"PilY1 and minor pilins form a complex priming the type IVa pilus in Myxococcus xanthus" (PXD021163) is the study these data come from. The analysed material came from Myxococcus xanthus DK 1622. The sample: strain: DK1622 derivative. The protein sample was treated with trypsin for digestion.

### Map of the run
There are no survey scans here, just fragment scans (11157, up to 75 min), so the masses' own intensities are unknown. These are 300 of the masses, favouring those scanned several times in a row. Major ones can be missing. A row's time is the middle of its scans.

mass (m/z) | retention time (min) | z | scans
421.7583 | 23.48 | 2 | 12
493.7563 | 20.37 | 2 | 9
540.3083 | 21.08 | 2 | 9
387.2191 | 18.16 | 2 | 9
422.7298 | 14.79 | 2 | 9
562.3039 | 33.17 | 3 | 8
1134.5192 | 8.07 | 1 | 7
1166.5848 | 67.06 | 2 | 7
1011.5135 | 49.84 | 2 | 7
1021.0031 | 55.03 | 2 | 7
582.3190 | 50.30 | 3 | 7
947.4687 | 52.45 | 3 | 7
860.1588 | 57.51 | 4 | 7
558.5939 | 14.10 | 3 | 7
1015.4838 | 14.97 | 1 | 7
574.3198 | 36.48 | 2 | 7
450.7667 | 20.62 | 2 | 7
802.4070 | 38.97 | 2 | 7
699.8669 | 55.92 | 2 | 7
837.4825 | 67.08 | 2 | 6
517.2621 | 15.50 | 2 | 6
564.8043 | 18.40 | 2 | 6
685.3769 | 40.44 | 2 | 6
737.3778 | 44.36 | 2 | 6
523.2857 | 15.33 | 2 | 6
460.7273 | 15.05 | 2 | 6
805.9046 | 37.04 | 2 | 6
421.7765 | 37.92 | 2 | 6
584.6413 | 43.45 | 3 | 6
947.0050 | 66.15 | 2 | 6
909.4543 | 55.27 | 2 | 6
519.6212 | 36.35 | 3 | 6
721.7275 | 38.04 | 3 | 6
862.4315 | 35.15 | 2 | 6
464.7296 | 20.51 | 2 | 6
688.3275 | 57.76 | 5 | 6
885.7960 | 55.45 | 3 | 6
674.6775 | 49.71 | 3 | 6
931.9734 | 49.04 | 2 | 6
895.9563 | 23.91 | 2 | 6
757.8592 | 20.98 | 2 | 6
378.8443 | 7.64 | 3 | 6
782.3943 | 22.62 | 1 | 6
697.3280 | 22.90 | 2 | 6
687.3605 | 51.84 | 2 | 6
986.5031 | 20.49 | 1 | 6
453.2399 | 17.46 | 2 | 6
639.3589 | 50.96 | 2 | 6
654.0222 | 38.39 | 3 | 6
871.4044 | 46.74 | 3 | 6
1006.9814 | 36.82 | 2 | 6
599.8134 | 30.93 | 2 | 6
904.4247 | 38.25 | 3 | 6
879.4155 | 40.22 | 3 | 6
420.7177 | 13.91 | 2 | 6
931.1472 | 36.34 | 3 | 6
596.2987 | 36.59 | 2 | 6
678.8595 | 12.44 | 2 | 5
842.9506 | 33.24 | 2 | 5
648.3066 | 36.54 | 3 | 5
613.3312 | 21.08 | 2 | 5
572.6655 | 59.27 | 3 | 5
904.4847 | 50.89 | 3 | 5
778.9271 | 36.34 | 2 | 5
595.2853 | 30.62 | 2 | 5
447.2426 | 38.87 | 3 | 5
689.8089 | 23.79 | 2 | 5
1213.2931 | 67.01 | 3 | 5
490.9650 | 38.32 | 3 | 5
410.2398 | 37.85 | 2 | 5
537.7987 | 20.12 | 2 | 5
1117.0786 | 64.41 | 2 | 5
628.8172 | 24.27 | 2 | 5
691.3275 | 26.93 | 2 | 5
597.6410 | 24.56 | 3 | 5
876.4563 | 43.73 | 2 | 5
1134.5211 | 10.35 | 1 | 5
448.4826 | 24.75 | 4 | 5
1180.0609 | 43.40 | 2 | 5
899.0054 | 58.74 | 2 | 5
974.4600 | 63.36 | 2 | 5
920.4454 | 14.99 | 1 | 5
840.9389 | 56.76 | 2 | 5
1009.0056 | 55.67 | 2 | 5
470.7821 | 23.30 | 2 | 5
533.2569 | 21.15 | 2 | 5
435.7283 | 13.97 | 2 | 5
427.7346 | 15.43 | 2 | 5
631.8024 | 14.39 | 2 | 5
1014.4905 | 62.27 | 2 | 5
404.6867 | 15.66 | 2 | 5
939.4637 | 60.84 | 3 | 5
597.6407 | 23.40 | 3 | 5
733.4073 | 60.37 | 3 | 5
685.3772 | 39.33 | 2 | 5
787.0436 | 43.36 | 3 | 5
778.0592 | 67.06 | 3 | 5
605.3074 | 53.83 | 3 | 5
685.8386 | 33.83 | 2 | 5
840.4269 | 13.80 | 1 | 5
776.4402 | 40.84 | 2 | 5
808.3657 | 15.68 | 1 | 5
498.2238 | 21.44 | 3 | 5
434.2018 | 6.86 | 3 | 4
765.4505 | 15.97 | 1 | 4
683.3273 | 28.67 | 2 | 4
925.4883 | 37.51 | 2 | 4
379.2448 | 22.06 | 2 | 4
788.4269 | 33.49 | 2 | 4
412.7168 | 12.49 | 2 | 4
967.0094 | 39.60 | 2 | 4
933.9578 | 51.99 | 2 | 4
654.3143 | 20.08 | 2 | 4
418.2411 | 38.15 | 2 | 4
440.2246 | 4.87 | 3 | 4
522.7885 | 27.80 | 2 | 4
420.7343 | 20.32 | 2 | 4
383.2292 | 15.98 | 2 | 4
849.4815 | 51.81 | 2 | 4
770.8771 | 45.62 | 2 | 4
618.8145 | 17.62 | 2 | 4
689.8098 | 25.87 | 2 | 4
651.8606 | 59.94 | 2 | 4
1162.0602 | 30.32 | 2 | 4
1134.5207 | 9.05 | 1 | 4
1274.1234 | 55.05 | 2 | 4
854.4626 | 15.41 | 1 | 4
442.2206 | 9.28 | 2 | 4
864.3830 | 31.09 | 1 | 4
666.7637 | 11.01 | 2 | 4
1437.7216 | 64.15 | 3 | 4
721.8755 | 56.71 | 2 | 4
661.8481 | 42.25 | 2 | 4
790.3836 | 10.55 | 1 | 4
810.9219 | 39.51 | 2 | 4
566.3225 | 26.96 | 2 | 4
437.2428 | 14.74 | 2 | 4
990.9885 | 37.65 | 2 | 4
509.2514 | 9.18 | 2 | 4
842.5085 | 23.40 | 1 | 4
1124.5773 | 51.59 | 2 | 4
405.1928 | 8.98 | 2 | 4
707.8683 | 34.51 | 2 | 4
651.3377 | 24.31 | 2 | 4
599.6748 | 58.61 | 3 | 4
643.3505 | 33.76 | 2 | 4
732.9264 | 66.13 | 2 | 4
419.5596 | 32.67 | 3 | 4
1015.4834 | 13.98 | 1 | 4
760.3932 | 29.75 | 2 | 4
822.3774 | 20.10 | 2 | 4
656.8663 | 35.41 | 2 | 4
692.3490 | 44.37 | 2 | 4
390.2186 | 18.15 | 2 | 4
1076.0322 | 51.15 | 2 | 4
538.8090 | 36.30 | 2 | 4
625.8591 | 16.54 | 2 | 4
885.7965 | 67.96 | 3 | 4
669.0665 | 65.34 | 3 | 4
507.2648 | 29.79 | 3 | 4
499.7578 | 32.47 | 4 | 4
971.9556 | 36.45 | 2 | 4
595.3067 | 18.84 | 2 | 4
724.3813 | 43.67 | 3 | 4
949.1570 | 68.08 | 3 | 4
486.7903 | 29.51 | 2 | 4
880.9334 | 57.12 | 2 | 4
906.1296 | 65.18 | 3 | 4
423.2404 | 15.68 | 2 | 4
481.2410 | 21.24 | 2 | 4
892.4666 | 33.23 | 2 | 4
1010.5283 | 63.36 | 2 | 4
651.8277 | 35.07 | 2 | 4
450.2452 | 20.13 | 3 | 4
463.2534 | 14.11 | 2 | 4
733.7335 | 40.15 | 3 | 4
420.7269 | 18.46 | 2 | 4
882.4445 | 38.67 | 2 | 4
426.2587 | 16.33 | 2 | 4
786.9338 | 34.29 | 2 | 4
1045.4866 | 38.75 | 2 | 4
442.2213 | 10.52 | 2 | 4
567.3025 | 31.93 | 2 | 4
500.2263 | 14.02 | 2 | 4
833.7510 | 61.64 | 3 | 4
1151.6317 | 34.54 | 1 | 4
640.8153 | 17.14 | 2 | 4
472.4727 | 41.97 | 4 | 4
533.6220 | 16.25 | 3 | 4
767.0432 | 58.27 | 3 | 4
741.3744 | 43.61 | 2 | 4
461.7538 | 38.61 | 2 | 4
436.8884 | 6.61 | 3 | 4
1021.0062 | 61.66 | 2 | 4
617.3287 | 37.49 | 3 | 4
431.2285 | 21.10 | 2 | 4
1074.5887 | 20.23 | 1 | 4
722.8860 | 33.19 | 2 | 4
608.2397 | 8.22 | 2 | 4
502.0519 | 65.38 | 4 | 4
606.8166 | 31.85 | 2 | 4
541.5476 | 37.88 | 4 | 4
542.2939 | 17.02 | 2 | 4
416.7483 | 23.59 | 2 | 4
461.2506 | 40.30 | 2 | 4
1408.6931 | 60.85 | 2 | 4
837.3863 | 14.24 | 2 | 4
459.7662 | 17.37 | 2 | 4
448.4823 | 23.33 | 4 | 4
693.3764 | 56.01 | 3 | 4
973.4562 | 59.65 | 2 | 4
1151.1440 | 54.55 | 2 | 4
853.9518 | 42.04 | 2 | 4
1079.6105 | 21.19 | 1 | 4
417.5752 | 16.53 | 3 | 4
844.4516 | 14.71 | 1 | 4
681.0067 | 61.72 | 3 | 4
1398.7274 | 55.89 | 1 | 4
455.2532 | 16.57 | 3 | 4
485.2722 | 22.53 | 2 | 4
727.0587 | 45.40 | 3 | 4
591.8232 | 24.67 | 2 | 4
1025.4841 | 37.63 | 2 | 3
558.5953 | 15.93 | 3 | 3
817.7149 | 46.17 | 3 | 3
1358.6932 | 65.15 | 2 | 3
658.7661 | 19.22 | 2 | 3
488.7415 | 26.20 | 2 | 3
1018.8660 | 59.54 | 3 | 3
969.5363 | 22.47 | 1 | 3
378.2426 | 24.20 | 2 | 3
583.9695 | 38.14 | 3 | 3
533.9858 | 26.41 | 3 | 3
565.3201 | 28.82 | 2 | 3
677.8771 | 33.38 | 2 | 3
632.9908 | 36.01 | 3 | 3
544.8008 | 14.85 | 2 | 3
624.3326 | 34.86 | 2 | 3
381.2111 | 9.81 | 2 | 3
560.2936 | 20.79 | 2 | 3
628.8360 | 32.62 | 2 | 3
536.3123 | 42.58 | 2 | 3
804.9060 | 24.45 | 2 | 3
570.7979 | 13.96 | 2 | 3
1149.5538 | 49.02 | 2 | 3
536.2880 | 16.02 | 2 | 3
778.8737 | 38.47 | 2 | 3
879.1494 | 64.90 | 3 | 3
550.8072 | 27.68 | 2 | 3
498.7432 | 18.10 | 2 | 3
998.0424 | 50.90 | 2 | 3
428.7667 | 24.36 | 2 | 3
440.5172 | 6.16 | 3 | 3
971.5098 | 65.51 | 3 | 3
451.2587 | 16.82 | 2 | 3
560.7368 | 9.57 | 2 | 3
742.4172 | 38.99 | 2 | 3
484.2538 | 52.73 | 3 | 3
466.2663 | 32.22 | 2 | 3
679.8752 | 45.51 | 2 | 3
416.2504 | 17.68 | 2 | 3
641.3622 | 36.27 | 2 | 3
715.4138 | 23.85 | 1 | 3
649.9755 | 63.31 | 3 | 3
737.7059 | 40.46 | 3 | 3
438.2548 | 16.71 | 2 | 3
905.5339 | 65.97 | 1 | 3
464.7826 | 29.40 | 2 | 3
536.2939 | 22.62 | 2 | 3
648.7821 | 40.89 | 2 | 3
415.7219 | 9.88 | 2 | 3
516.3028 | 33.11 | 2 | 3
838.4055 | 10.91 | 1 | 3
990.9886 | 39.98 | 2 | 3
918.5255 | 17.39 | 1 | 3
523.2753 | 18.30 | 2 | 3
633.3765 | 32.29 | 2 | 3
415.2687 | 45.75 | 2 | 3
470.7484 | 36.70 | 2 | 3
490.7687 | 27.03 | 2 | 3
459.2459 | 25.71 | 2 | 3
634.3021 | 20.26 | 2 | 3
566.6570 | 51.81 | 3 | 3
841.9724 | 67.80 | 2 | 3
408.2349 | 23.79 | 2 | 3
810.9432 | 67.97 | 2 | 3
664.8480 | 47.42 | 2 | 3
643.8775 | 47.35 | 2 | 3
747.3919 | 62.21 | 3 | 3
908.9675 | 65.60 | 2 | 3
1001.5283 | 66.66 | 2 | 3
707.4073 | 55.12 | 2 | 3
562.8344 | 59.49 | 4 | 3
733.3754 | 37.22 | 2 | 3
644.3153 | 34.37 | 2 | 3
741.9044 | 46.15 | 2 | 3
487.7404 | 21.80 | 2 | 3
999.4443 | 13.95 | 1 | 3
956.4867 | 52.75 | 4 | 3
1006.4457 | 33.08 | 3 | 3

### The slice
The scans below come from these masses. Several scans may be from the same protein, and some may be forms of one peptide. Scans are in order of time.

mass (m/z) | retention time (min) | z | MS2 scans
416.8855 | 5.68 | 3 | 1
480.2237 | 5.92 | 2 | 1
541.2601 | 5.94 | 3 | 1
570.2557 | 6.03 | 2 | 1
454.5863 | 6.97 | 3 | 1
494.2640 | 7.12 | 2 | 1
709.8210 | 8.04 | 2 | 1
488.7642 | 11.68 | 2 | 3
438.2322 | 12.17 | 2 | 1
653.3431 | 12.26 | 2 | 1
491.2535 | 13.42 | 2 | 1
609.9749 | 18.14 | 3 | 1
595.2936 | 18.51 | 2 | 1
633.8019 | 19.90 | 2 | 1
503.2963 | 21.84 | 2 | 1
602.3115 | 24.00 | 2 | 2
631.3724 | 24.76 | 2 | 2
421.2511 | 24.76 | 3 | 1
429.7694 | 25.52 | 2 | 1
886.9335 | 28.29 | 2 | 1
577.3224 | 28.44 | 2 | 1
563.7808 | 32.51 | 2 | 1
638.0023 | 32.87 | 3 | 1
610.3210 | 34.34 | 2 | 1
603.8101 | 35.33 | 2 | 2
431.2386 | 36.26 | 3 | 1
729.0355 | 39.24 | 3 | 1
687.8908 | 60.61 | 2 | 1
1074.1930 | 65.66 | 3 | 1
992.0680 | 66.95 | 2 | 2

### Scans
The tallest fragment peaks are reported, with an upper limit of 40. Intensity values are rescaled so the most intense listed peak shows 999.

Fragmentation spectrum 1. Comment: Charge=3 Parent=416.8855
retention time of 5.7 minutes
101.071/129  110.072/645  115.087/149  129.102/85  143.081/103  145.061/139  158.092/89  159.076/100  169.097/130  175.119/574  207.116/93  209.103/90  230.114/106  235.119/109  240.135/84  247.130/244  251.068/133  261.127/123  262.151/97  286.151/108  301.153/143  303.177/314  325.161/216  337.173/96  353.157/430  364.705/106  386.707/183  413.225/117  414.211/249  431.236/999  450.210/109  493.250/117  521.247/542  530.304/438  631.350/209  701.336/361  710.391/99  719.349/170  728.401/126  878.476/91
Assignments:
175.119	y1 +R
303.177	y2 +Q
431.236	y3 +Q
530.304	y4 +V
631.350	y5 +T
728.401	y6 +P
364.705	y6++
145.061	b2 +SG
353.157	b4 +AH
450.210	b5 +P
521.247	b6 +A
261.127	b6++
719.349	b8 +PT
158.092	y1-NH3
286.151	y2-NH3
413.225	y3-H2O
414.211	y3-NH3
710.391	y6-H2O
878.476	y8-H2O
701.336	b8-H2O
325.161	a4
493.250	a6
169.097	int. PA
209.103	int. AH
235.119	int. HP
101.071	immonium Q
110.072	immonium H
Top candidate: SGAHPAPTVQQR
ID confidence: very strong, 99%
Also possible: none in contention
From: Lipoprotein (MXAN_3689, Q1D647)

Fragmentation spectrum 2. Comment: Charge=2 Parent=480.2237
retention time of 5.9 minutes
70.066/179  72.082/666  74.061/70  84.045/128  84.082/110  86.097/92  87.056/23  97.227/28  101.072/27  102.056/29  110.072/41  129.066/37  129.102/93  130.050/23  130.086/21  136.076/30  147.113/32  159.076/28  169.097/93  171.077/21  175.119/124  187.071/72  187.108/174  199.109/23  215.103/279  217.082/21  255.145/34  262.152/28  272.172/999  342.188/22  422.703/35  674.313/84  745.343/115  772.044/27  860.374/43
Assignments:
175.119	y1 +R
272.172	y2 +P
674.313	y6
745.343	y7 +A
860.374	y8 +D
215.103	b2 +VD
255.145	y2-NH3
187.108	a2
101.072	int. AG-CO
129.066	int. AG
159.076	int. DA-CO
187.071	int. DA
217.082	int. TD
70.066	immonium P
72.082	immonium V
74.061	immonium T
84.045	immonium E-H2O
102.056	immonium E
Top candidate: VDAGETDPR
ID confidence: very strong, 99%
Also possible: none in contention
From: Lipoprotein (MXAN_0962, Q1DDQ0)

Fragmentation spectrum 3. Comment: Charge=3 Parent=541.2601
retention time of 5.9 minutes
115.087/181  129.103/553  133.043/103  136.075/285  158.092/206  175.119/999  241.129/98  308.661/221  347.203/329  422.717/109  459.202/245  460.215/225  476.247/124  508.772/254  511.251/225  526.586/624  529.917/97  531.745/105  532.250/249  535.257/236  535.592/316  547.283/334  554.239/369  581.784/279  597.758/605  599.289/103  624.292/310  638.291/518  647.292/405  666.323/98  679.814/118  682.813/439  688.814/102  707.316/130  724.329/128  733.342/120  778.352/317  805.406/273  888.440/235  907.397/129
Assignments:
175.119	y1 +R
347.203	y3 +TA
476.247	y4 +E
547.283	y5 +A
707.316	y6 +C[Carbamidomethyl]
778.352	y7 +A
907.397	y8 +E
581.784	y10++ +RV
682.813	y12++ +SD
460.215	b4
308.661	b5++ +R
422.717	b7++ +VE
638.291	b11++
688.814	b12++ +T
724.329	b13++ +A
158.092	y1-NH3
241.129	b2-NH3
599.289	b5-NH3
679.814	b12-H2O++
535.257	p-H2O+++
535.592	p-NH3+++
133.043	immonium C(cam)
Top candidate: TRSDRVEAC[Carbamidomethyl]AETAR
ID confidence: very strong, 99%
Also possible: none in contention
From: Uncharacterized protein (MXAN_1366, Q1DCK0)

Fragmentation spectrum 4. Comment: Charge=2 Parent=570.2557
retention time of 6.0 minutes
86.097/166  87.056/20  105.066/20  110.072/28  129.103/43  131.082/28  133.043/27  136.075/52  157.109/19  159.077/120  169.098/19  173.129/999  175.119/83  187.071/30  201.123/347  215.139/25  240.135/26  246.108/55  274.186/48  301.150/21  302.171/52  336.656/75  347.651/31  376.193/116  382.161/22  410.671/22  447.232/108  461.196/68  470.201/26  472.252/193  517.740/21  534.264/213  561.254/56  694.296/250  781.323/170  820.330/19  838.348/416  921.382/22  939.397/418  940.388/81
Assignments:
175.119	y1 +R
376.193	y3 +SN
447.232	y4 +A
534.264	y5 +S
694.296	y6 +C[Carbamidomethyl]
347.651	y6++
781.323	y7 +S
838.348	y8 +G
939.397	y9 +T
470.201	y9++
201.123	b2 +SL
302.171	b3 +T
157.109	y1-H2O
382.161	y7-H2O++
820.330	y8-H2O
410.671	y8-H2O++
921.382	y9-H2O
461.196	y9-H2O++
517.740	y10-H2O++
173.129	a2
561.254	p-H2O++
131.082	int. TG-CO
159.077	int. TG
215.139	int. LT
246.108	int. TGS
86.097	immonium L/I
87.056	immonium N
133.043	immonium C(cam)
Top candidate: SLTGSC[Carbamidomethyl]SASNR
ID confidence: strong, 90%
Also possible: none in contention
From: Lipoprotein (MXAN_5296, Q1D1M6)

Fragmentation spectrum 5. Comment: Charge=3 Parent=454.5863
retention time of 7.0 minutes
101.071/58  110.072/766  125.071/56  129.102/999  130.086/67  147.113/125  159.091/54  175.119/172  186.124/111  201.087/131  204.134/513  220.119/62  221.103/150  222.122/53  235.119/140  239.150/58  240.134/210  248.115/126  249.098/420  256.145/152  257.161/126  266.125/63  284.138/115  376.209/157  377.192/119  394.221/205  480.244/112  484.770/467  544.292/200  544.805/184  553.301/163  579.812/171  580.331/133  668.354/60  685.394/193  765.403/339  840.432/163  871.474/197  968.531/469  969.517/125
Assignments:
147.113	y1 +K
204.134	y2 +G
685.394	y6
871.474	y7 +W
968.531	y8 +P
484.770	y8++
553.301	y9++ +H
257.161	b2 +KQ
394.221	b3 +H
579.812	b9++
129.102	y1-H2O
130.086	y1-NH3
186.124	y2-H2O
544.292	y9-H2O++
239.150	b2-H2O
240.134	b2-NH3
376.209	b3-H2O
377.192	b3-NH3
235.119	int. HP
256.145	int. PW-CO
266.125	int. QH
284.138	int. PW
765.403	int. PWIRPD
101.071	immonium Q
110.072	immonium H
159.091	immonium W
Top candidate: KQHPWIRPDGK
ID confidence: very strong, 99%
Also possible: none in contention
From: S-adenosylmethionine synthase (metK, Q1CY83)

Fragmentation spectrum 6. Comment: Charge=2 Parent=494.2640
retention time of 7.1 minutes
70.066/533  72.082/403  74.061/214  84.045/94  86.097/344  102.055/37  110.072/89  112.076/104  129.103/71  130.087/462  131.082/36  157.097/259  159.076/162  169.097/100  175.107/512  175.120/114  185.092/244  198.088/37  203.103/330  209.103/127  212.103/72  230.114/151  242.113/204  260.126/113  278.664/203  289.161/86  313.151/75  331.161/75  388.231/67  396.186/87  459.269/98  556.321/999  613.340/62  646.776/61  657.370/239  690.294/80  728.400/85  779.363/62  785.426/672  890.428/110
Assignments:
175.120	y1 +R
289.161	y3 +GG
388.231	y4 +V
459.269	y5 +A
556.321	y6 +P
278.664	y6++
657.370	y7 +T
728.400	y8 +A
785.426	y9 +G
203.103	b2 +TT
260.126	b3 +G
331.161	b4 +A
185.092	b2-H2O
242.113	b3-H2O
313.151	b4-H2O
74.061	a1
175.107	a2
129.103	int. VG-CO
131.082	int. TG-CO
157.097	int. VG
159.076	int. TG
169.097	int. PA
212.103	int. TGA-H2O
230.114	int. TGA
70.066	immonium P
72.082	immonium V
Top candidate: TTGATPAVGGR
ID confidence: very strong, 99%
Also possible: none in contention
From: Serine/threonine protein kinase (MXAN_5696, Q1D0I9)

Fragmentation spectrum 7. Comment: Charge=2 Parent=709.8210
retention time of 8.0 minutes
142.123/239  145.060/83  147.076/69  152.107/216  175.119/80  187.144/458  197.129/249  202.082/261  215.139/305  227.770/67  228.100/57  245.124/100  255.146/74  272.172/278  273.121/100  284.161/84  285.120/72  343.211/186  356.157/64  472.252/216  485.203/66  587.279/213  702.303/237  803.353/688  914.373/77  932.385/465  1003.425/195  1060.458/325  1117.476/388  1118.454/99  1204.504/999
Assignments:
175.119	y1 +R
272.172	y2 +P
343.211	y3 +A
472.252	y4 +E
587.279	y5 +D
702.303	y6 +D
803.353	y7 +T
932.385	y8 +E
1003.425	y9 +A
1060.458	y10 +G
1117.476	y11 +G
1204.504	y12 +S
215.139	b2 +LT
255.146	y2-NH3
914.373	y8-H2O
197.129	b2-H2O
284.161	b3-H2O
187.144	a2
145.060	int. SG
202.082	int. SGG
273.121	int. SGGA
Top candidate: LTSGGAETDDEAPR
ID confidence: very strong, 99%
Also possible: none in contention
From: Lipoprotein (MXAN_3690, Q1D646)

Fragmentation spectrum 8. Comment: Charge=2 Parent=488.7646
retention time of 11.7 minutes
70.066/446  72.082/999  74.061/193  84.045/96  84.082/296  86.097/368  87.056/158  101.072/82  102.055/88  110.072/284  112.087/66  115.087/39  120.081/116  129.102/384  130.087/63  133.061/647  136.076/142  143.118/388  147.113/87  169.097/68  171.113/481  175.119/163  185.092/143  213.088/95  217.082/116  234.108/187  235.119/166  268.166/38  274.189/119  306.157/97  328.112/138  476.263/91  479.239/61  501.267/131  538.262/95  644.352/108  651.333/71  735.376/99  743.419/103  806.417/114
Assignments:
133.061	y1 +N
234.108	y2 +T
501.267	y5 +PAV
735.376	y7 +PH
806.417	y8 +A
171.113	b2 +VA
476.263	b5 +APH
644.352	b7 +PA
743.419	b8 +V
217.082	y2-NH3
143.118	a2
169.097	int. AP
235.119	int. PH
268.166	int. PAV
306.157	int. APH
70.066	immonium P
72.082	immonium V
74.061	immonium T
87.056	immonium N
110.072	immonium H
Top candidate: VAAPHPAVTN
ID confidence: very strong, 99%
Also possible: none in contention
From: Outer membrane protein beta-barrel domain-containing protein (MXAN_3146, Q1D7M4)

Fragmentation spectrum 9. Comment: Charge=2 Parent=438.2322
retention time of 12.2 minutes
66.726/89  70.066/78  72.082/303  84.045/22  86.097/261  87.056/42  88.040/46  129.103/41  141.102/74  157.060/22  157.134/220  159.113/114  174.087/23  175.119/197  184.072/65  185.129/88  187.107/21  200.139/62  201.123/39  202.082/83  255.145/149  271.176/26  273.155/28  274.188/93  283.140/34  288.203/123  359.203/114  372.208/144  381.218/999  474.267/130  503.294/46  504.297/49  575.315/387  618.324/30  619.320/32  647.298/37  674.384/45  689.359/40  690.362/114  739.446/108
Assignments:
175.119	y1 +R
288.203	y2 +L
474.267	y4 +GE
575.315	y5 +T
674.384	y6 +V
202.082	b3 +GGS
271.176	y2-NH3
372.208	y7-H2O++
184.072	b3-H2O
283.140	b4-H2O
87.056	a2
174.087	a3
159.113	int. SV-CO
187.107	int. SV
201.123	int. VT
72.082	immonium V
84.045	immonium E-H2O
86.097	immonium L/I
Top candidate: GGSVTGELR
ID confidence: very strong, 99%
Also possible: none in contention
From: Lipoprotein (MXAN_3690, Q1D646)

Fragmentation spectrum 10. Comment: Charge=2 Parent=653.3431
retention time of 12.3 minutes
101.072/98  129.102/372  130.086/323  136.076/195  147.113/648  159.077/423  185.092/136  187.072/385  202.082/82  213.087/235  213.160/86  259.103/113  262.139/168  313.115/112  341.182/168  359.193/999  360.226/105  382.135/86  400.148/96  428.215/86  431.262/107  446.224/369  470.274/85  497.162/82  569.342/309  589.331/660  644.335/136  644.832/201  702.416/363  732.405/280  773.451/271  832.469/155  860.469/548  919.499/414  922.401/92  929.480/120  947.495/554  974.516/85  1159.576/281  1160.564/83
Assignments:
147.113	y1 +K
262.139	y2 +D
359.193	y3 +P
446.224	y4 +S
470.274	b4
569.342	b5 +V
732.405	b6 +Y
860.469	b7 +Q
947.495	b8 +S
1159.576	b10 +PD
129.102	y1-H2O
130.086	y1-NH3
341.182	y3-H2O
428.215	y4-H2O
929.480	b8-H2O
832.469	a7
919.499	a8
644.335	p-H2O++
644.832	p-NH3++
185.092	int. SP
213.087	int. PD
101.072	immonium Q
136.076	immonium Y
Top candidate: RIEAVYQSPDK
ID confidence: very strong, 99%
Also possible: none in contention
From: Peptidyl-dipeptidase Dcp (dcp, Q1DA16)

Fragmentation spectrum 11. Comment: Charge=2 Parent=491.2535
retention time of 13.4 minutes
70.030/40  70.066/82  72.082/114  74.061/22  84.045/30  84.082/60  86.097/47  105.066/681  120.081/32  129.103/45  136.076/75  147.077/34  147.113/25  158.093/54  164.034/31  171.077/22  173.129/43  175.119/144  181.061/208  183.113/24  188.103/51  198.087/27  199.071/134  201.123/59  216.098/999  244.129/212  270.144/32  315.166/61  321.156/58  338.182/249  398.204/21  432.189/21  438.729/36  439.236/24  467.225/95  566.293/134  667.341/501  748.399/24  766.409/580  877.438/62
Assignments:
175.119	y1 +R
338.182	y2 +Y
467.225	y3 +E
566.293	y4 +V
667.341	y5 +T
766.409	y6 +V
216.098	b2 +SQ
315.166	b3 +V
158.093	y1-NH3
321.156	y2-NH3
748.399	y6-H2O
877.438	y7-NH3
438.729	y7-H2O++
198.087	b2-H2O
199.071	b2-NH3
398.204	b4-H2O
188.103	a2
173.129	int. VT-CO
183.113	int. VT-H2O
201.123	int. VT
72.082	immonium V
74.061	immonium T
84.045	immonium E-H2O
136.076	immonium Y
Top candidate: SQVTVEYR
ID confidence: very strong, 99%
Also possible: none in contention
From: S-adenosylmethionine synthase (metK, Q1CY83)

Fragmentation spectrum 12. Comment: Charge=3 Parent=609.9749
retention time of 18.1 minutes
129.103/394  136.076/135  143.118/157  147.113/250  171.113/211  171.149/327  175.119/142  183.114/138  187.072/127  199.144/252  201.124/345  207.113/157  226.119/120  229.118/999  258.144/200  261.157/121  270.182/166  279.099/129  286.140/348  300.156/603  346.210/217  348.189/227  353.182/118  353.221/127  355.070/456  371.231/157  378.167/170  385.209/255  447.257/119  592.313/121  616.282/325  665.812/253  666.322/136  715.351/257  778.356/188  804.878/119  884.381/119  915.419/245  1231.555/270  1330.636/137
Assignments:
147.113	y1 +K
261.157	y2 +N
348.189	y3 +S
447.257	y4 +V
778.356	y7 +SDE
915.419	y8 +H
1231.555	y11 +STQ
616.282	y11++
1330.636	y12 +V
665.812	y12++
715.351	y13++ +V
229.118	b2 +ID
300.156	b3 +A
129.103	y1-H2O
201.124	a2
143.118	int. AV-CO
171.113	int. AV
171.149	int. VV-CO
187.072	int. DA
199.144	int. VV
270.182	int. AVV
286.140	int. DAV
385.209	int. DAVV
Top candidate: IDAVVVSTQHSDEVSNK
ID confidence: very strong, 99%
Also possible: none in contention
From: S-adenosylmethionine synthase (metK, Q1CY83)

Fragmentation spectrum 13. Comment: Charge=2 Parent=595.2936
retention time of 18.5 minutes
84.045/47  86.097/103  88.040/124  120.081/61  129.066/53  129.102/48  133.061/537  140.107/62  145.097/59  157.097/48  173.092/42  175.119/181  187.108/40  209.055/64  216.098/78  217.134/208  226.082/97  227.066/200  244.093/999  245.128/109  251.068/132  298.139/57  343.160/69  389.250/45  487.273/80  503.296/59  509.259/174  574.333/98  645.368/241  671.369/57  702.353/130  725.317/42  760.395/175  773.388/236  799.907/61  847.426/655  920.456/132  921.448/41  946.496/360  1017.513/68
Assignments:
175.119	y1 +R
389.250	y3 +TL
503.296	y4 +N
574.333	y5 +A
645.368	y6 +A
760.395	y7 +D
847.426	y8 +S
946.496	y9 +V
244.093	b2 +DQ
343.160	b3 +V
226.082	b2-H2O
227.066	b2-NH3
88.040	a1
216.098	a2
187.108	int. VS
84.045	immonium Q-NH3
86.097	immonium L/I
Top candidate: DQVSDAANTLR
ID confidence: very strong, 99%
Also possible: none in contention
From: Uncharacterized protein (MXAN_1366, Q1DCK0)

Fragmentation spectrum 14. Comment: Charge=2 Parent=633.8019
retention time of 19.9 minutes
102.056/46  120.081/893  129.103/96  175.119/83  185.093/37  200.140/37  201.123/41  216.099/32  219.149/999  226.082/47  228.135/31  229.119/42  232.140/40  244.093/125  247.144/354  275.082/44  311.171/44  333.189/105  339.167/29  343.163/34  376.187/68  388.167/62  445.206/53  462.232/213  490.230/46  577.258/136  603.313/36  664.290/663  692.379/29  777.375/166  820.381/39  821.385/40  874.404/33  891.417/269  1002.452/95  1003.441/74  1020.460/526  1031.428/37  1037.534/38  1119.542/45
Assignments:
175.119	y1 +R
232.140	y2 +G
333.189	y3 +T
462.232	y4 +E
577.258	y5 +D
664.290	y6 +S
777.375	y7 +I
891.417	y8 +N
1020.460	y9 +E
247.144	b2 +FV
376.187	b3 +E
490.230	b4 +N
603.313	b5 +I
445.206	y4-NH3
1002.452	y9-H2O
1003.441	y9-NH3
219.149	a2
200.140	int. NI-CO
201.123	int. IS
216.099	int. EN-CO
226.082	int. EN-H2O
228.135	int. NI
229.119	int. VE
244.093	int. EN
343.163	int. VEN
102.056	immonium E
120.081	immonium F
Top candidate: FVENISDETGR
ID confidence: very strong, 99%
Also possible: none in contention
From: Lipoprotein (MXAN_3690, Q1D646)

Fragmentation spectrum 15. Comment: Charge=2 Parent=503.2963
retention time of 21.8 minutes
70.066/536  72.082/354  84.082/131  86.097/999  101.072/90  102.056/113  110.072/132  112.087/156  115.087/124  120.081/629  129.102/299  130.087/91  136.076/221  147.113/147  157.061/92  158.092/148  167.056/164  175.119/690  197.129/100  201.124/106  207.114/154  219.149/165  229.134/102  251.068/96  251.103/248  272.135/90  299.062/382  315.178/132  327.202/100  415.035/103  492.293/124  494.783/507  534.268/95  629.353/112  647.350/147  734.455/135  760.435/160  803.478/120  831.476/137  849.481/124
Assignments:
175.119	y1 +R
734.455	y6
849.481	y7 +D
272.135	b2 +RD
534.268	b4 +YV
647.350	b5 +I
760.435	b6 +L
831.476	b7 +A
158.092	y1-NH3
803.478	a7
494.783	p-NH3++
72.082	immonium V
86.097	immonium L/I
112.087	immonium R-NH3
136.076	immonium Y
Top candidate: RDYVILAR
ID confidence: very strong, 99%
Also possible: none in contention
From: Lipoprotein (MXAN_3690, Q1D646)

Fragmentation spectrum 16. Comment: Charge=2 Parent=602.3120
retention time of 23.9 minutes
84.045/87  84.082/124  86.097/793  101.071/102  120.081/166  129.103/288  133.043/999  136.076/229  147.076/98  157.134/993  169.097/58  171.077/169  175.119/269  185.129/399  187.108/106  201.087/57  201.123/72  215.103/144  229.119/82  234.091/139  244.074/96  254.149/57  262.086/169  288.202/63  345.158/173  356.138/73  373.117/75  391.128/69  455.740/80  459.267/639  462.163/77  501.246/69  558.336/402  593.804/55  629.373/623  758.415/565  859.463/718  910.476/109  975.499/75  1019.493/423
Assignments:
175.119	y1 +R
288.202	y2 +I
459.267	y4 +GN
558.336	y5 +V
629.373	y6 +A
758.415	y7 +E
859.463	y8 +T
1019.493	y9 +C[Carbamidomethyl]
185.129	b2 +AL
345.158	b3 +C[Carbamidomethyl]
501.246	y9-H2O++
157.134	a2
201.087	int. EA
234.091	int. C[Carbamidomethyl]T-CO
244.074	int. C[Carbamidomethyl]T-H2O
262.086	int. C[Carbamidomethyl]T
373.117	int. C[Carbamidomethyl]TE-H2O
391.128	int. C[Carbamidomethyl]TE
462.163	int. C[Carbamidomethyl]TEA
84.045	immonium E-H2O
86.097	immonium L/I
133.043	immonium C(cam)
Top candidate: ALC[Carbamidomethyl]TEAVGNIR
ID confidence: very strong, 99%
Also possible: none in contention
From: Lipoprotein (MXAN_3689, Q1D647)

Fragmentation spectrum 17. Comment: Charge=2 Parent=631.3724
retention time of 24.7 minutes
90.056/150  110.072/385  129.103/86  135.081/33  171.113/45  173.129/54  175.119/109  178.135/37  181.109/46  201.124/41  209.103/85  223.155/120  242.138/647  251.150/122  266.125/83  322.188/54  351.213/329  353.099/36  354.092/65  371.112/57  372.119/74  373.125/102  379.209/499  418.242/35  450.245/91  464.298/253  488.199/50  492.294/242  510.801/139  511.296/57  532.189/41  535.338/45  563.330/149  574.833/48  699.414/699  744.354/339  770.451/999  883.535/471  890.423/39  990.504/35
Assignments:
175.119	y1 +R
418.242	y4 +AAT
699.414	y7 +PAL
770.451	y8 +A
883.535	y9 +I
510.801	y10++ +H
574.833	y12++ +GA
171.113	b2 +LG
379.209	b4 +AH
492.294	b5 +I
563.330	b6 +A
351.213	a4
464.298	a5
535.338	a6
181.109	int. AH-CO
209.103	int. AH
223.155	int. HI-CO
251.150	int. HI
266.125	int. GAH
322.188	int. AHI
110.072	immonium H
Top candidate: LGAHIAPALAATR
ID confidence: very strong, 99%
Also possible: none in contention
From: Lipoprotein (MXAN_5296, Q1D1M6)

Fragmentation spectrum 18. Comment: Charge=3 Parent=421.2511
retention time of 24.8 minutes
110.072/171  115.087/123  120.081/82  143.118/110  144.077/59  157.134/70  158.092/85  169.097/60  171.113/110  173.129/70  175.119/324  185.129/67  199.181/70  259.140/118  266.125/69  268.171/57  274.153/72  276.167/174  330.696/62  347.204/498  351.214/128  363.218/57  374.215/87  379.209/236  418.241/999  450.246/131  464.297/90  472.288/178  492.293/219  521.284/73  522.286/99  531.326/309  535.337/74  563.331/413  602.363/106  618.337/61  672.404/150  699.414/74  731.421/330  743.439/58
The same neutral mass as scan 17, in a different charge state and at about the same time. Shared peaks include that scan's b2, b4, b5, b6, y1, y4 and y7.
Assignments:
175.119	y1 +R
276.167	y2 +T
347.204	y3 +A
418.241	y4 +A
531.326	y5 +L
602.363	y6 +A
699.414	y7 +P
171.113	b2 +LG
379.209	b4 +AH
492.293	b5 +I
563.331	b6 +A
330.696	b7++ +P
731.421	b8 +A
158.092	y1-NH3
259.140	y2-NH3
143.118	a2
351.214	a4
464.297	a5
535.337	a6
157.134	int. IA-CO
169.097	int. AP
185.129	int. IA
266.125	int. GAH
110.072	immonium H
Top candidate: LGAHIAPALAATR
ID confidence: very strong, 99%
Also possible: none in contention
From: Lipoprotein (MXAN_5296, Q1D1M6)

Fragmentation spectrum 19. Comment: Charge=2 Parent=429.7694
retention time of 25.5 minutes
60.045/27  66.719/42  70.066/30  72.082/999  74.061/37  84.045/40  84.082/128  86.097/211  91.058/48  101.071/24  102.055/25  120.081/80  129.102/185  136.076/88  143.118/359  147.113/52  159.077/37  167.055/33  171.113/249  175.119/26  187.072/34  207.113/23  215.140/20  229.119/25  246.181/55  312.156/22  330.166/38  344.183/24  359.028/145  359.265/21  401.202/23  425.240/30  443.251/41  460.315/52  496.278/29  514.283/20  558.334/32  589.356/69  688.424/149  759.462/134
Assignments:
147.113	y1 +K
246.181	y2 +V
359.265	y3 +L
460.315	y4 +T
589.356	y5 +E
688.424	y6 +V
759.462	y7 +A
171.113	b2 +VA
129.102	y1-H2O
143.118	a2
215.140	int. TL
229.119	int. VE
312.156	int. VET-H2O
330.166	int. VET
344.183	int. ETL
401.202	int. AVET
443.251	int. VETL
72.082	immonium V
74.061	immonium T
84.045	immonium E-H2O
84.082	immonium K-NH3
86.097	immonium L/I
102.055	immonium E
Top candidate: VAVETLVK
ID confidence: very strong, 99%
Also possible: none in contention
From: S-adenosylmethionine synthase (metK, Q1CY83)

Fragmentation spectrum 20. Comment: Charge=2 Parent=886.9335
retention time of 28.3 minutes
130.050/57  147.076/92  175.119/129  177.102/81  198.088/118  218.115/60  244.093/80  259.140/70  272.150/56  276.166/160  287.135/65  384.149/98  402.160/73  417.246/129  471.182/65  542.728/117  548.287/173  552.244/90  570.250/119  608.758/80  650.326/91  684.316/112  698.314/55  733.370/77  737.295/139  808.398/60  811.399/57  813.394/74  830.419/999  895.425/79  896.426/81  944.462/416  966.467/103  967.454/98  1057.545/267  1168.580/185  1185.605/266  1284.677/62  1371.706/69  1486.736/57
Assignments:
417.246	y4
548.287	y5 +M
733.370	y7 +GQ
830.419	y8 +P
944.462	y9 +N
1057.545	y10 +L
1185.605	y11 +Q
1284.677	y12 +V
1371.706	y13 +S
1486.736	y14 +D
287.135	b4
402.160	b5 +D
813.394	y8-NH3
1168.580	y11-NH3
198.088	b3-H2O
384.149	b5-H2O
471.182	b6-H2O
570.250	b7-H2O
698.314	b8-H2O
811.399	b9-H2O
259.140	a4
244.093	int. GAD
Top candidate: GTGADSVQLNPGQMGNVK
ID confidence: very strong, 99%
Also possible: none in contention
From: Lipoprotein (MXAN_5296, Q1D1M6)

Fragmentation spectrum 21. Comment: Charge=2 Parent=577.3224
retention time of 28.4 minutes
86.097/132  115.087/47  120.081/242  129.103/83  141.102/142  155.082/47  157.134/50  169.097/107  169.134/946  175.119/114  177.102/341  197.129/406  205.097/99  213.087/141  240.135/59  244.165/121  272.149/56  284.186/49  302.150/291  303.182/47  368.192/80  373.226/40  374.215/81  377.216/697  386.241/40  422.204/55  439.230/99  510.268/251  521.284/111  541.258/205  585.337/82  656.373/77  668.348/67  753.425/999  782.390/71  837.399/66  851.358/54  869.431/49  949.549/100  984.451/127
Assignments:
244.165	y2 +PK
386.241	y4 +AA
585.337	y6 +AQ
656.373	y7 +A
753.425	y8 +P
377.216	y8++
949.549	y10 +PV
205.097	b2 +GF
302.150	b3 +P
129.103	y1-H2O
177.102	a2
141.102	int. PA-CO
169.097	int. PA
169.134	int. PV-CO
197.129	int. PV
240.135	int. PAA
368.192	int. PAAQ
439.230	int. PAAQA
510.268	int. PAAQAA
120.081	immonium F
Top candidate: GFPVPAAQAAPK
ID confidence: very strong, 99%
Also possible: none in contention
From: Peptidyl-dipeptidase Dcp (dcp, Q1DA16)

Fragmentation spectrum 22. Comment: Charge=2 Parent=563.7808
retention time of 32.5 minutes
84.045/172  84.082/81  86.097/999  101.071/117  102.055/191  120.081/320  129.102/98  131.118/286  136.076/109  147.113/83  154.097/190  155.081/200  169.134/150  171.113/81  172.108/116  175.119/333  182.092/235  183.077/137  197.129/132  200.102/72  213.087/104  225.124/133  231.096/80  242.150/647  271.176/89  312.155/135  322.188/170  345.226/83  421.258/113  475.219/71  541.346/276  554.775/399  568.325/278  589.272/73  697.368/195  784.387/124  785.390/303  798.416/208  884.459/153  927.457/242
Assignments:
175.119	y1 +R
322.188	y2 +F
421.258	y3 +V
568.325	y4 +F
697.368	y5 +E
798.416	y6 +T
927.457	y7 +E
200.102	b2 +QA
182.092	b2-H2O
183.077	b2-NH3
101.071	a1
172.108	a2
554.775	p-H2O++
84.045	immonium E-H2O
102.055	immonium E
120.081	immonium F
Top candidate: QAETEFVFR
ID confidence: very strong, 99%
Also possible: none in contention
From: Uncharacterized protein (MXAN_1366, Q1DCK0)

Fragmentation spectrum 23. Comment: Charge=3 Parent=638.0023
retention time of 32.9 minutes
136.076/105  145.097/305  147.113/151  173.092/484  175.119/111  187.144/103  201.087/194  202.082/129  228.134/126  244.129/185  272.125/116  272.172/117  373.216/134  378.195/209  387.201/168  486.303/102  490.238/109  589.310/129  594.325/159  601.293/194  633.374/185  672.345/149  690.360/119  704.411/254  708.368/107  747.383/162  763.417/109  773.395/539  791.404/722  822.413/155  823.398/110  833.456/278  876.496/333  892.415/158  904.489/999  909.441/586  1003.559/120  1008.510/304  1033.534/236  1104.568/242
Assignments:
147.113	y1 +K
594.325	y5
708.368	y6 +N
822.413	y7 +N
909.441	y8 +S
1008.510	y9 +V
490.238	b4
589.310	b5 +V
690.360	b6 +T
791.404	b7 +T
904.489	b8 +I
1003.559	b9 +V
892.415	y8-NH3
1104.568	y10-NH3
672.345	b6-H2O
773.395	b7-H2O
387.201	b7-H2O++
876.496	a8
202.082	int. SN
Top candidate: FRGEVTTIVSNNSNFVK
ID confidence: very strong, 99%
Also possible: none in contention
From: Peptidyl-dipeptidase Dcp (dcp, Q1DA16)

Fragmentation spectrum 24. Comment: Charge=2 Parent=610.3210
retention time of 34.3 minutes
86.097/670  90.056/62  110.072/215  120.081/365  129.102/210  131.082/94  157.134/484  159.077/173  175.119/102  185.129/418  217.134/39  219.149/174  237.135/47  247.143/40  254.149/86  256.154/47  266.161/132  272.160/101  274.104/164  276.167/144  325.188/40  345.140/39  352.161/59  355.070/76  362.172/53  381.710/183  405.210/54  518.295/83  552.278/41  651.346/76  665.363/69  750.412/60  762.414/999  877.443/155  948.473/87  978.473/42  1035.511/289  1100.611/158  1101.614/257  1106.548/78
Assignments:
175.119	y1 +R
276.167	y2 +T
405.210	y3 +E
518.295	y4 +L
665.363	y5 +F
762.414	y6 +P
381.710	y6++
877.443	y7 +D
948.473	y8 +A
1035.511	y9 +S
1106.548	y10 +A
185.129	b2 +LA
272.160	b3 +S
254.149	b3-H2O
325.188	b4-H2O
157.134	a2
131.082	int. AS-CO
159.077	int. AS
274.104	int. SAD
345.140	int. ASAD
86.097	immonium L/I
120.081	immonium F
Top candidate: LASADPFLETR
ID confidence: very strong, 99%
Also possible: none in contention
From: Lipoprotein (MXAN_3690, Q1D646)
Probable second peptide in the scan: VFDVHKPGPVVVETFR, charge 3, m/z 609.34; its peaks: b2 247.143, b3 362.172, y4 552.278, y5 651.346, y6 750.412, y10 1100.611

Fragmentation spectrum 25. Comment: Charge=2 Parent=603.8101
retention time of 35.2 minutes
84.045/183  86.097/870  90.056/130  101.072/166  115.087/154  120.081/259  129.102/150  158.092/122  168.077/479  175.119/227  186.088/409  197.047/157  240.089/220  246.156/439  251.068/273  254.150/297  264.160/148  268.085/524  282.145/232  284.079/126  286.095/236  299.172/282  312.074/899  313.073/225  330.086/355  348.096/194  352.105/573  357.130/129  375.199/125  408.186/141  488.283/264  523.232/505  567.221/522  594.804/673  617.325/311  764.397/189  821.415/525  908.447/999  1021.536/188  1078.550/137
Assignments:
175.119	y1 +R
246.156	y2 +A
375.199	y3 +E
488.283	y4 +L
617.325	y5 +E
764.397	y6 +F
821.415	y7 +G
908.447	y8 +S
1021.536	y9 +I
1078.550	y10 +G
186.088	b2 +QG
299.172	b3 +I
168.077	b2-H2O
282.145	b3-NH3
101.072	a1
158.092	a2
594.804	p-H2O++
84.045	immonium E-H2O
86.097	immonium L/I
120.081	immonium F
Top candidate: QGISGFELEAR
ID confidence: very strong, 99%
Also possible: none in contention
From: Outer membrane protein beta-barrel domain-containing protein (MXAN_4976, Q1D2J1)

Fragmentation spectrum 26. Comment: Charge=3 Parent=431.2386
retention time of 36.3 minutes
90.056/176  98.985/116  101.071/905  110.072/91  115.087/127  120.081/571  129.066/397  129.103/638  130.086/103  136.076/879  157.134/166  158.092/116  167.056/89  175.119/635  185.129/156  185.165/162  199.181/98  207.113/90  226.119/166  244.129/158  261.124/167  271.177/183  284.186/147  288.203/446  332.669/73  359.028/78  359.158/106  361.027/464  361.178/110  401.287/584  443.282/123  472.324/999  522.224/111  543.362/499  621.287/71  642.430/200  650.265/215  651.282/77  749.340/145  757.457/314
Assignments:
175.119	y1 +R
288.203	y2 +L
401.287	y3 +L
472.324	y4 +A
543.362	y5 +A
642.430	y6 +V
757.457	y7 +D
443.282	y8++ +K
129.066	b2 +GA
749.340	b7
158.092	y1-NH3
271.177	y2-NH3
101.071	a2
157.134	int. AL-CO
185.129	int. AL
244.129	int. DK
359.158	int. DKD
522.224	int. YDKD
136.076	immonium Y
Top candidate: GAYDKDVAALLR
ID confidence: very strong, 99%
Also possible: none in contention
From: Peptidyl-dipeptidase Dcp (dcp, Q1DA16)

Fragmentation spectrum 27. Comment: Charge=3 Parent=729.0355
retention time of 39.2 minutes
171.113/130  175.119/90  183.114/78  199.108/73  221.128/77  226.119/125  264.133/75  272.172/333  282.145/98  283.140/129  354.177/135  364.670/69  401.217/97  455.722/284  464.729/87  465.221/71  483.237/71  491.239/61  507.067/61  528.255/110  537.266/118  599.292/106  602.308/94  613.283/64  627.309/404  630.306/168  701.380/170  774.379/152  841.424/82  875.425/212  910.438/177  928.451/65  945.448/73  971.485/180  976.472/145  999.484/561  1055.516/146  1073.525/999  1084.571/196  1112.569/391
Assignments:
175.119	y1 +R
272.172	y2 +P
401.217	y3 +E
627.309	y5 +PE
774.379	y6 +F
875.425	y7 +T
976.472	y8 +T
1073.525	y9 +P
537.266	y9++
528.255	b4
599.292	b5 +A
364.670	b6++ +E
841.424	b7 +L
928.451	b8 +S
464.729	b8++
999.484	b9 +A
1112.569	b10 +L
1055.516	y9-H2O
910.438	b8-H2O
455.722	b8-H2O++
491.239	b9-H2O++
971.485	a9
1084.571	a10
171.113	int. PT-CO
199.108	int. PT
Top candidate: RQNEAELSALPTTFPEEPR
ID confidence: very strong, 99%
Also possible: none in contention
From: Lipoprotein (MXAN_5296, Q1D1M6)

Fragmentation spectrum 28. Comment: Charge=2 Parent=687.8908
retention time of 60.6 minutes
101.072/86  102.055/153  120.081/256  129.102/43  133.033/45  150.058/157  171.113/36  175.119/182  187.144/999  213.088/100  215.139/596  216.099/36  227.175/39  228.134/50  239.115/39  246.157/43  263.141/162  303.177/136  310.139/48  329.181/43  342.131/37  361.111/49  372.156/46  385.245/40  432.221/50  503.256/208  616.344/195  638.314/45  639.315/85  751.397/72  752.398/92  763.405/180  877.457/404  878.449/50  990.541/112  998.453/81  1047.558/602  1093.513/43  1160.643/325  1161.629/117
Assignments:
175.119	y1 +R
246.157	y2 +A
303.177	y3 +G
432.221	y4 +E
503.256	y5 +A
616.344	y6 +L
763.405	y7 +F
877.457	y8 +N
990.541	y9 +L
1047.558	y10 +G
1160.643	y11 +L
215.139	b2 +TL
385.245	b4 +LG
187.144	a2
171.113	int. LG
227.175	int. LL
228.134	int. LN
102.055	immonium E
120.081	immonium F
Top candidate: TLLGLNFLAEGAR
ID confidence: very strong, 99%
Also possible: none in contention
From: non-specific serine/threonine protein kinase (MXAN_6619, Q1CXY6)

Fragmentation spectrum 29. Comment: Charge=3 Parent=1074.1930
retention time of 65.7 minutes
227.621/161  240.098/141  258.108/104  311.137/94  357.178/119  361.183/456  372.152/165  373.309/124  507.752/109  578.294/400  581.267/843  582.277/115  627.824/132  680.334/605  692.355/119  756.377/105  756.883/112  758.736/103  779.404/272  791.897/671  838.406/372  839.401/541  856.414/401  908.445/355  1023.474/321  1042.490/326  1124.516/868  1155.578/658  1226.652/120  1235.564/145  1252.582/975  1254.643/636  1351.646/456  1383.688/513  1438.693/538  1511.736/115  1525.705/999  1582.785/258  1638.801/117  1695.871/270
Assignments:
361.183	y3 +GER
581.267	y5 +GY
680.334	y6 +V
779.404	y7 +V
908.445	y8 +E
1023.474	y9 +D
1124.516	y10 +T
1252.582	y11 +Q
1351.646	y12 +V
1438.693	y13 +S
1525.705	y14 +S
1638.801	y15 +L
856.414	b8
1042.490	b9 +W
1155.578	b10 +L
578.294	b10++
1254.643	b11 +V
627.824	b11++
1383.688	b12 +E
692.355	b12++
1511.736	b13 +Q
756.377	b13++
1582.785	b14 +A
791.897	b14++
1695.871	b15 +L
1235.564	y11-NH3
838.406	b8-H2O
1226.652	a11
240.098	int. EQ-H2O
258.108	int. EQ
357.178	int. VEQ
756.883	b13++ isotope
Top candidate: SEGERPTVWLVEQALSSVQTDEVVGYGER
ID confidence: very strong, 99%
Also possible: none in contention
From: Lipoprotein (MXAN_3690, Q1D646)

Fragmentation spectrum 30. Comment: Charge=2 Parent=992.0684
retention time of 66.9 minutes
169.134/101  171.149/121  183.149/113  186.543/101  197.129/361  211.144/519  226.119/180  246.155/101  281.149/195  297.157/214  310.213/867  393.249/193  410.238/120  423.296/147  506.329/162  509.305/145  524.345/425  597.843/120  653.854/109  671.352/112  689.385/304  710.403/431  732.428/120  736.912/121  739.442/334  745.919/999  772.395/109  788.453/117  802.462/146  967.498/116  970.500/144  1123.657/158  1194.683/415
Assignments:
281.149	y2 +VY
211.144	b2 +IP
310.213	b3 +V
423.296	b4 +L
524.345	b5 +T
1123.657	b10
1194.683	b11 +A
597.843	b11++
710.403	b13++ +PQ
745.919	b14++ +A
802.462	b15++ +L
506.329	b5-H2O
736.912	b14-H2O++
183.149	a2
169.134	int. PV-CO
197.129	int. PV
226.119	int. PQ
297.157	int. APQ
410.238	int. PQAL
509.305	int. PQALV
Top candidate: IPVLTIVSYHAPQALVVY
ID confidence: very strong, 99%
Also possible: none in contention
From: Lipoprotein (MXAN_3690, Q1D646)

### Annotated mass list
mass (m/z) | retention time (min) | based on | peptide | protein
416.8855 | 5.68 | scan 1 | SGAHPAPTVQQR | Lipoprotein (Q1D647)
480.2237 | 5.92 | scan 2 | VDAGETDPR | Lipoprotein (Q1DDQ0)
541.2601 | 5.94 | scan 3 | TRSDRVEAC[Carbamidomethyl]AETAR | Uncharacterized protein (Q1DCK0)
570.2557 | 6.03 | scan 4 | SLTGSC[Carbamidomethyl]SASNR | Lipoprotein (Q1D1M6)
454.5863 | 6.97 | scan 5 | KQHPWIRPDGK | metK
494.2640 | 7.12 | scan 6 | TTGATPAVGGR | Serine/threonine protein kinase (Q1D0I9)
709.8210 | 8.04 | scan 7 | LTSGGAETDDEAPR | Lipoprotein (Q1D646)
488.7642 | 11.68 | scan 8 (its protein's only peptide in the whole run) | VAAPHPAVTN | Outer membrane protein beta-barrel domain-containing protein (Q1D7M4) (rests on one peptide)
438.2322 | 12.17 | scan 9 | GGSVTGELR | Lipoprotein (Q1D646)
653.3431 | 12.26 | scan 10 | RIEAVYQSPDK | dcp
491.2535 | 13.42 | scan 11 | SQVTVEYR | metK
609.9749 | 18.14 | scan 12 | IDAVVVSTQHSDEVSNK | metK
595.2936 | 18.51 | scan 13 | DQVSDAANTLR | Uncharacterized protein (Q1DCK0)
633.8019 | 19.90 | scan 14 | FVENISDETGR | Lipoprotein (Q1D646)
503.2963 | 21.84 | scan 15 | RDYVILAR | Lipoprotein (Q1D646)
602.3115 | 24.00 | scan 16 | ALC[Carbamidomethyl]TEAVGNIR | Lipoprotein (Q1D647)
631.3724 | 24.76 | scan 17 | LGAHIAPALAATR | Lipoprotein (Q1D1M6)
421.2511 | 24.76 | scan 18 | LGAHIAPALAATR | Lipoprotein (Q1D1M6)
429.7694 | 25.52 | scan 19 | VAVETLVK | metK
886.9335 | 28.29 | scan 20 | GTGADSVQLNPGQMGNVK | Lipoprotein (Q1D1M6)
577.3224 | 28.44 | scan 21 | GFPVPAAQAAPK | dcp
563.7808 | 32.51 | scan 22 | QAETEFVFR | Uncharacterized protein (Q1DCK0)
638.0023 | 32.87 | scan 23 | FRGEVTTIVSNNSNFVK | dcp
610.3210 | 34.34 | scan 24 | LASADPFLETR | Lipoprotein (Q1D646)
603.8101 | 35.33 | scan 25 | QGISGFELEAR | Outer membrane protein beta-barrel domain-containing protein (Q1D2J1)
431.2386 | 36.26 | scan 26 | GAYDKDVAALLR | dcp
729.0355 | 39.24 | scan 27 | RQNEAELSALPTTFPEEPR | Lipoprotein (Q1D1M6)
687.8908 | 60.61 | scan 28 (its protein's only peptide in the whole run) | TLLGLNFLAEGAR | non-specific serine/threonine protein kinase (Q1CXY6) (rests on one peptide)
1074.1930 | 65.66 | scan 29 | SEGERPTVWLVEQALSSVQTDEVVGYGER | Lipoprotein (Q1D646)
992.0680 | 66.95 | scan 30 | IPVLTIVSYHAPQALVVY | Lipoprotein (Q1D646)

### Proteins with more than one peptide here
- Scans 1 and 16: 2 peptides of Lipoprotein (MXAN_3689, Q1D647). These scans cover residues 84-94 and 210-221 of its 232 residues.
- Scans 3, 13 and 22: 3 peptides of Uncharacterized protein (MXAN_1366, Q1DCK0). These scans cover residues 44-57, 122-132 and 154-162 of its 165 residues.
- Scans 4, 17, 18, 20 and 27: 4 peptides of Lipoprotein (MXAN_5296, Q1D1M6). These scans cover residues 128-157 and 261-291 of its 367 residues.
- Scans 5, 11, 12 and 19: 4 peptides of S-adenosylmethionine synthase (metK, Q1CY83). These scans cover residues 41-48, 154-172 and 179-195 of its 396 residues.
- Scans 7, 9, 14, 15, 24, 29 and 30: 7 peptides of Lipoprotein (MXAN_3690, Q1D646). These scans cover residues 133-141, 179-207, 248-258, 264-282 and 288-319 of its 319 residues.
- Scans 10, 21, 23 and 26: 4 peptides of Peptidyl-dipeptidase Dcp (dcp, Q1DA16). These scans cover residues 159-169, 480-496, 677-688 and 722-733 of its 737 residues.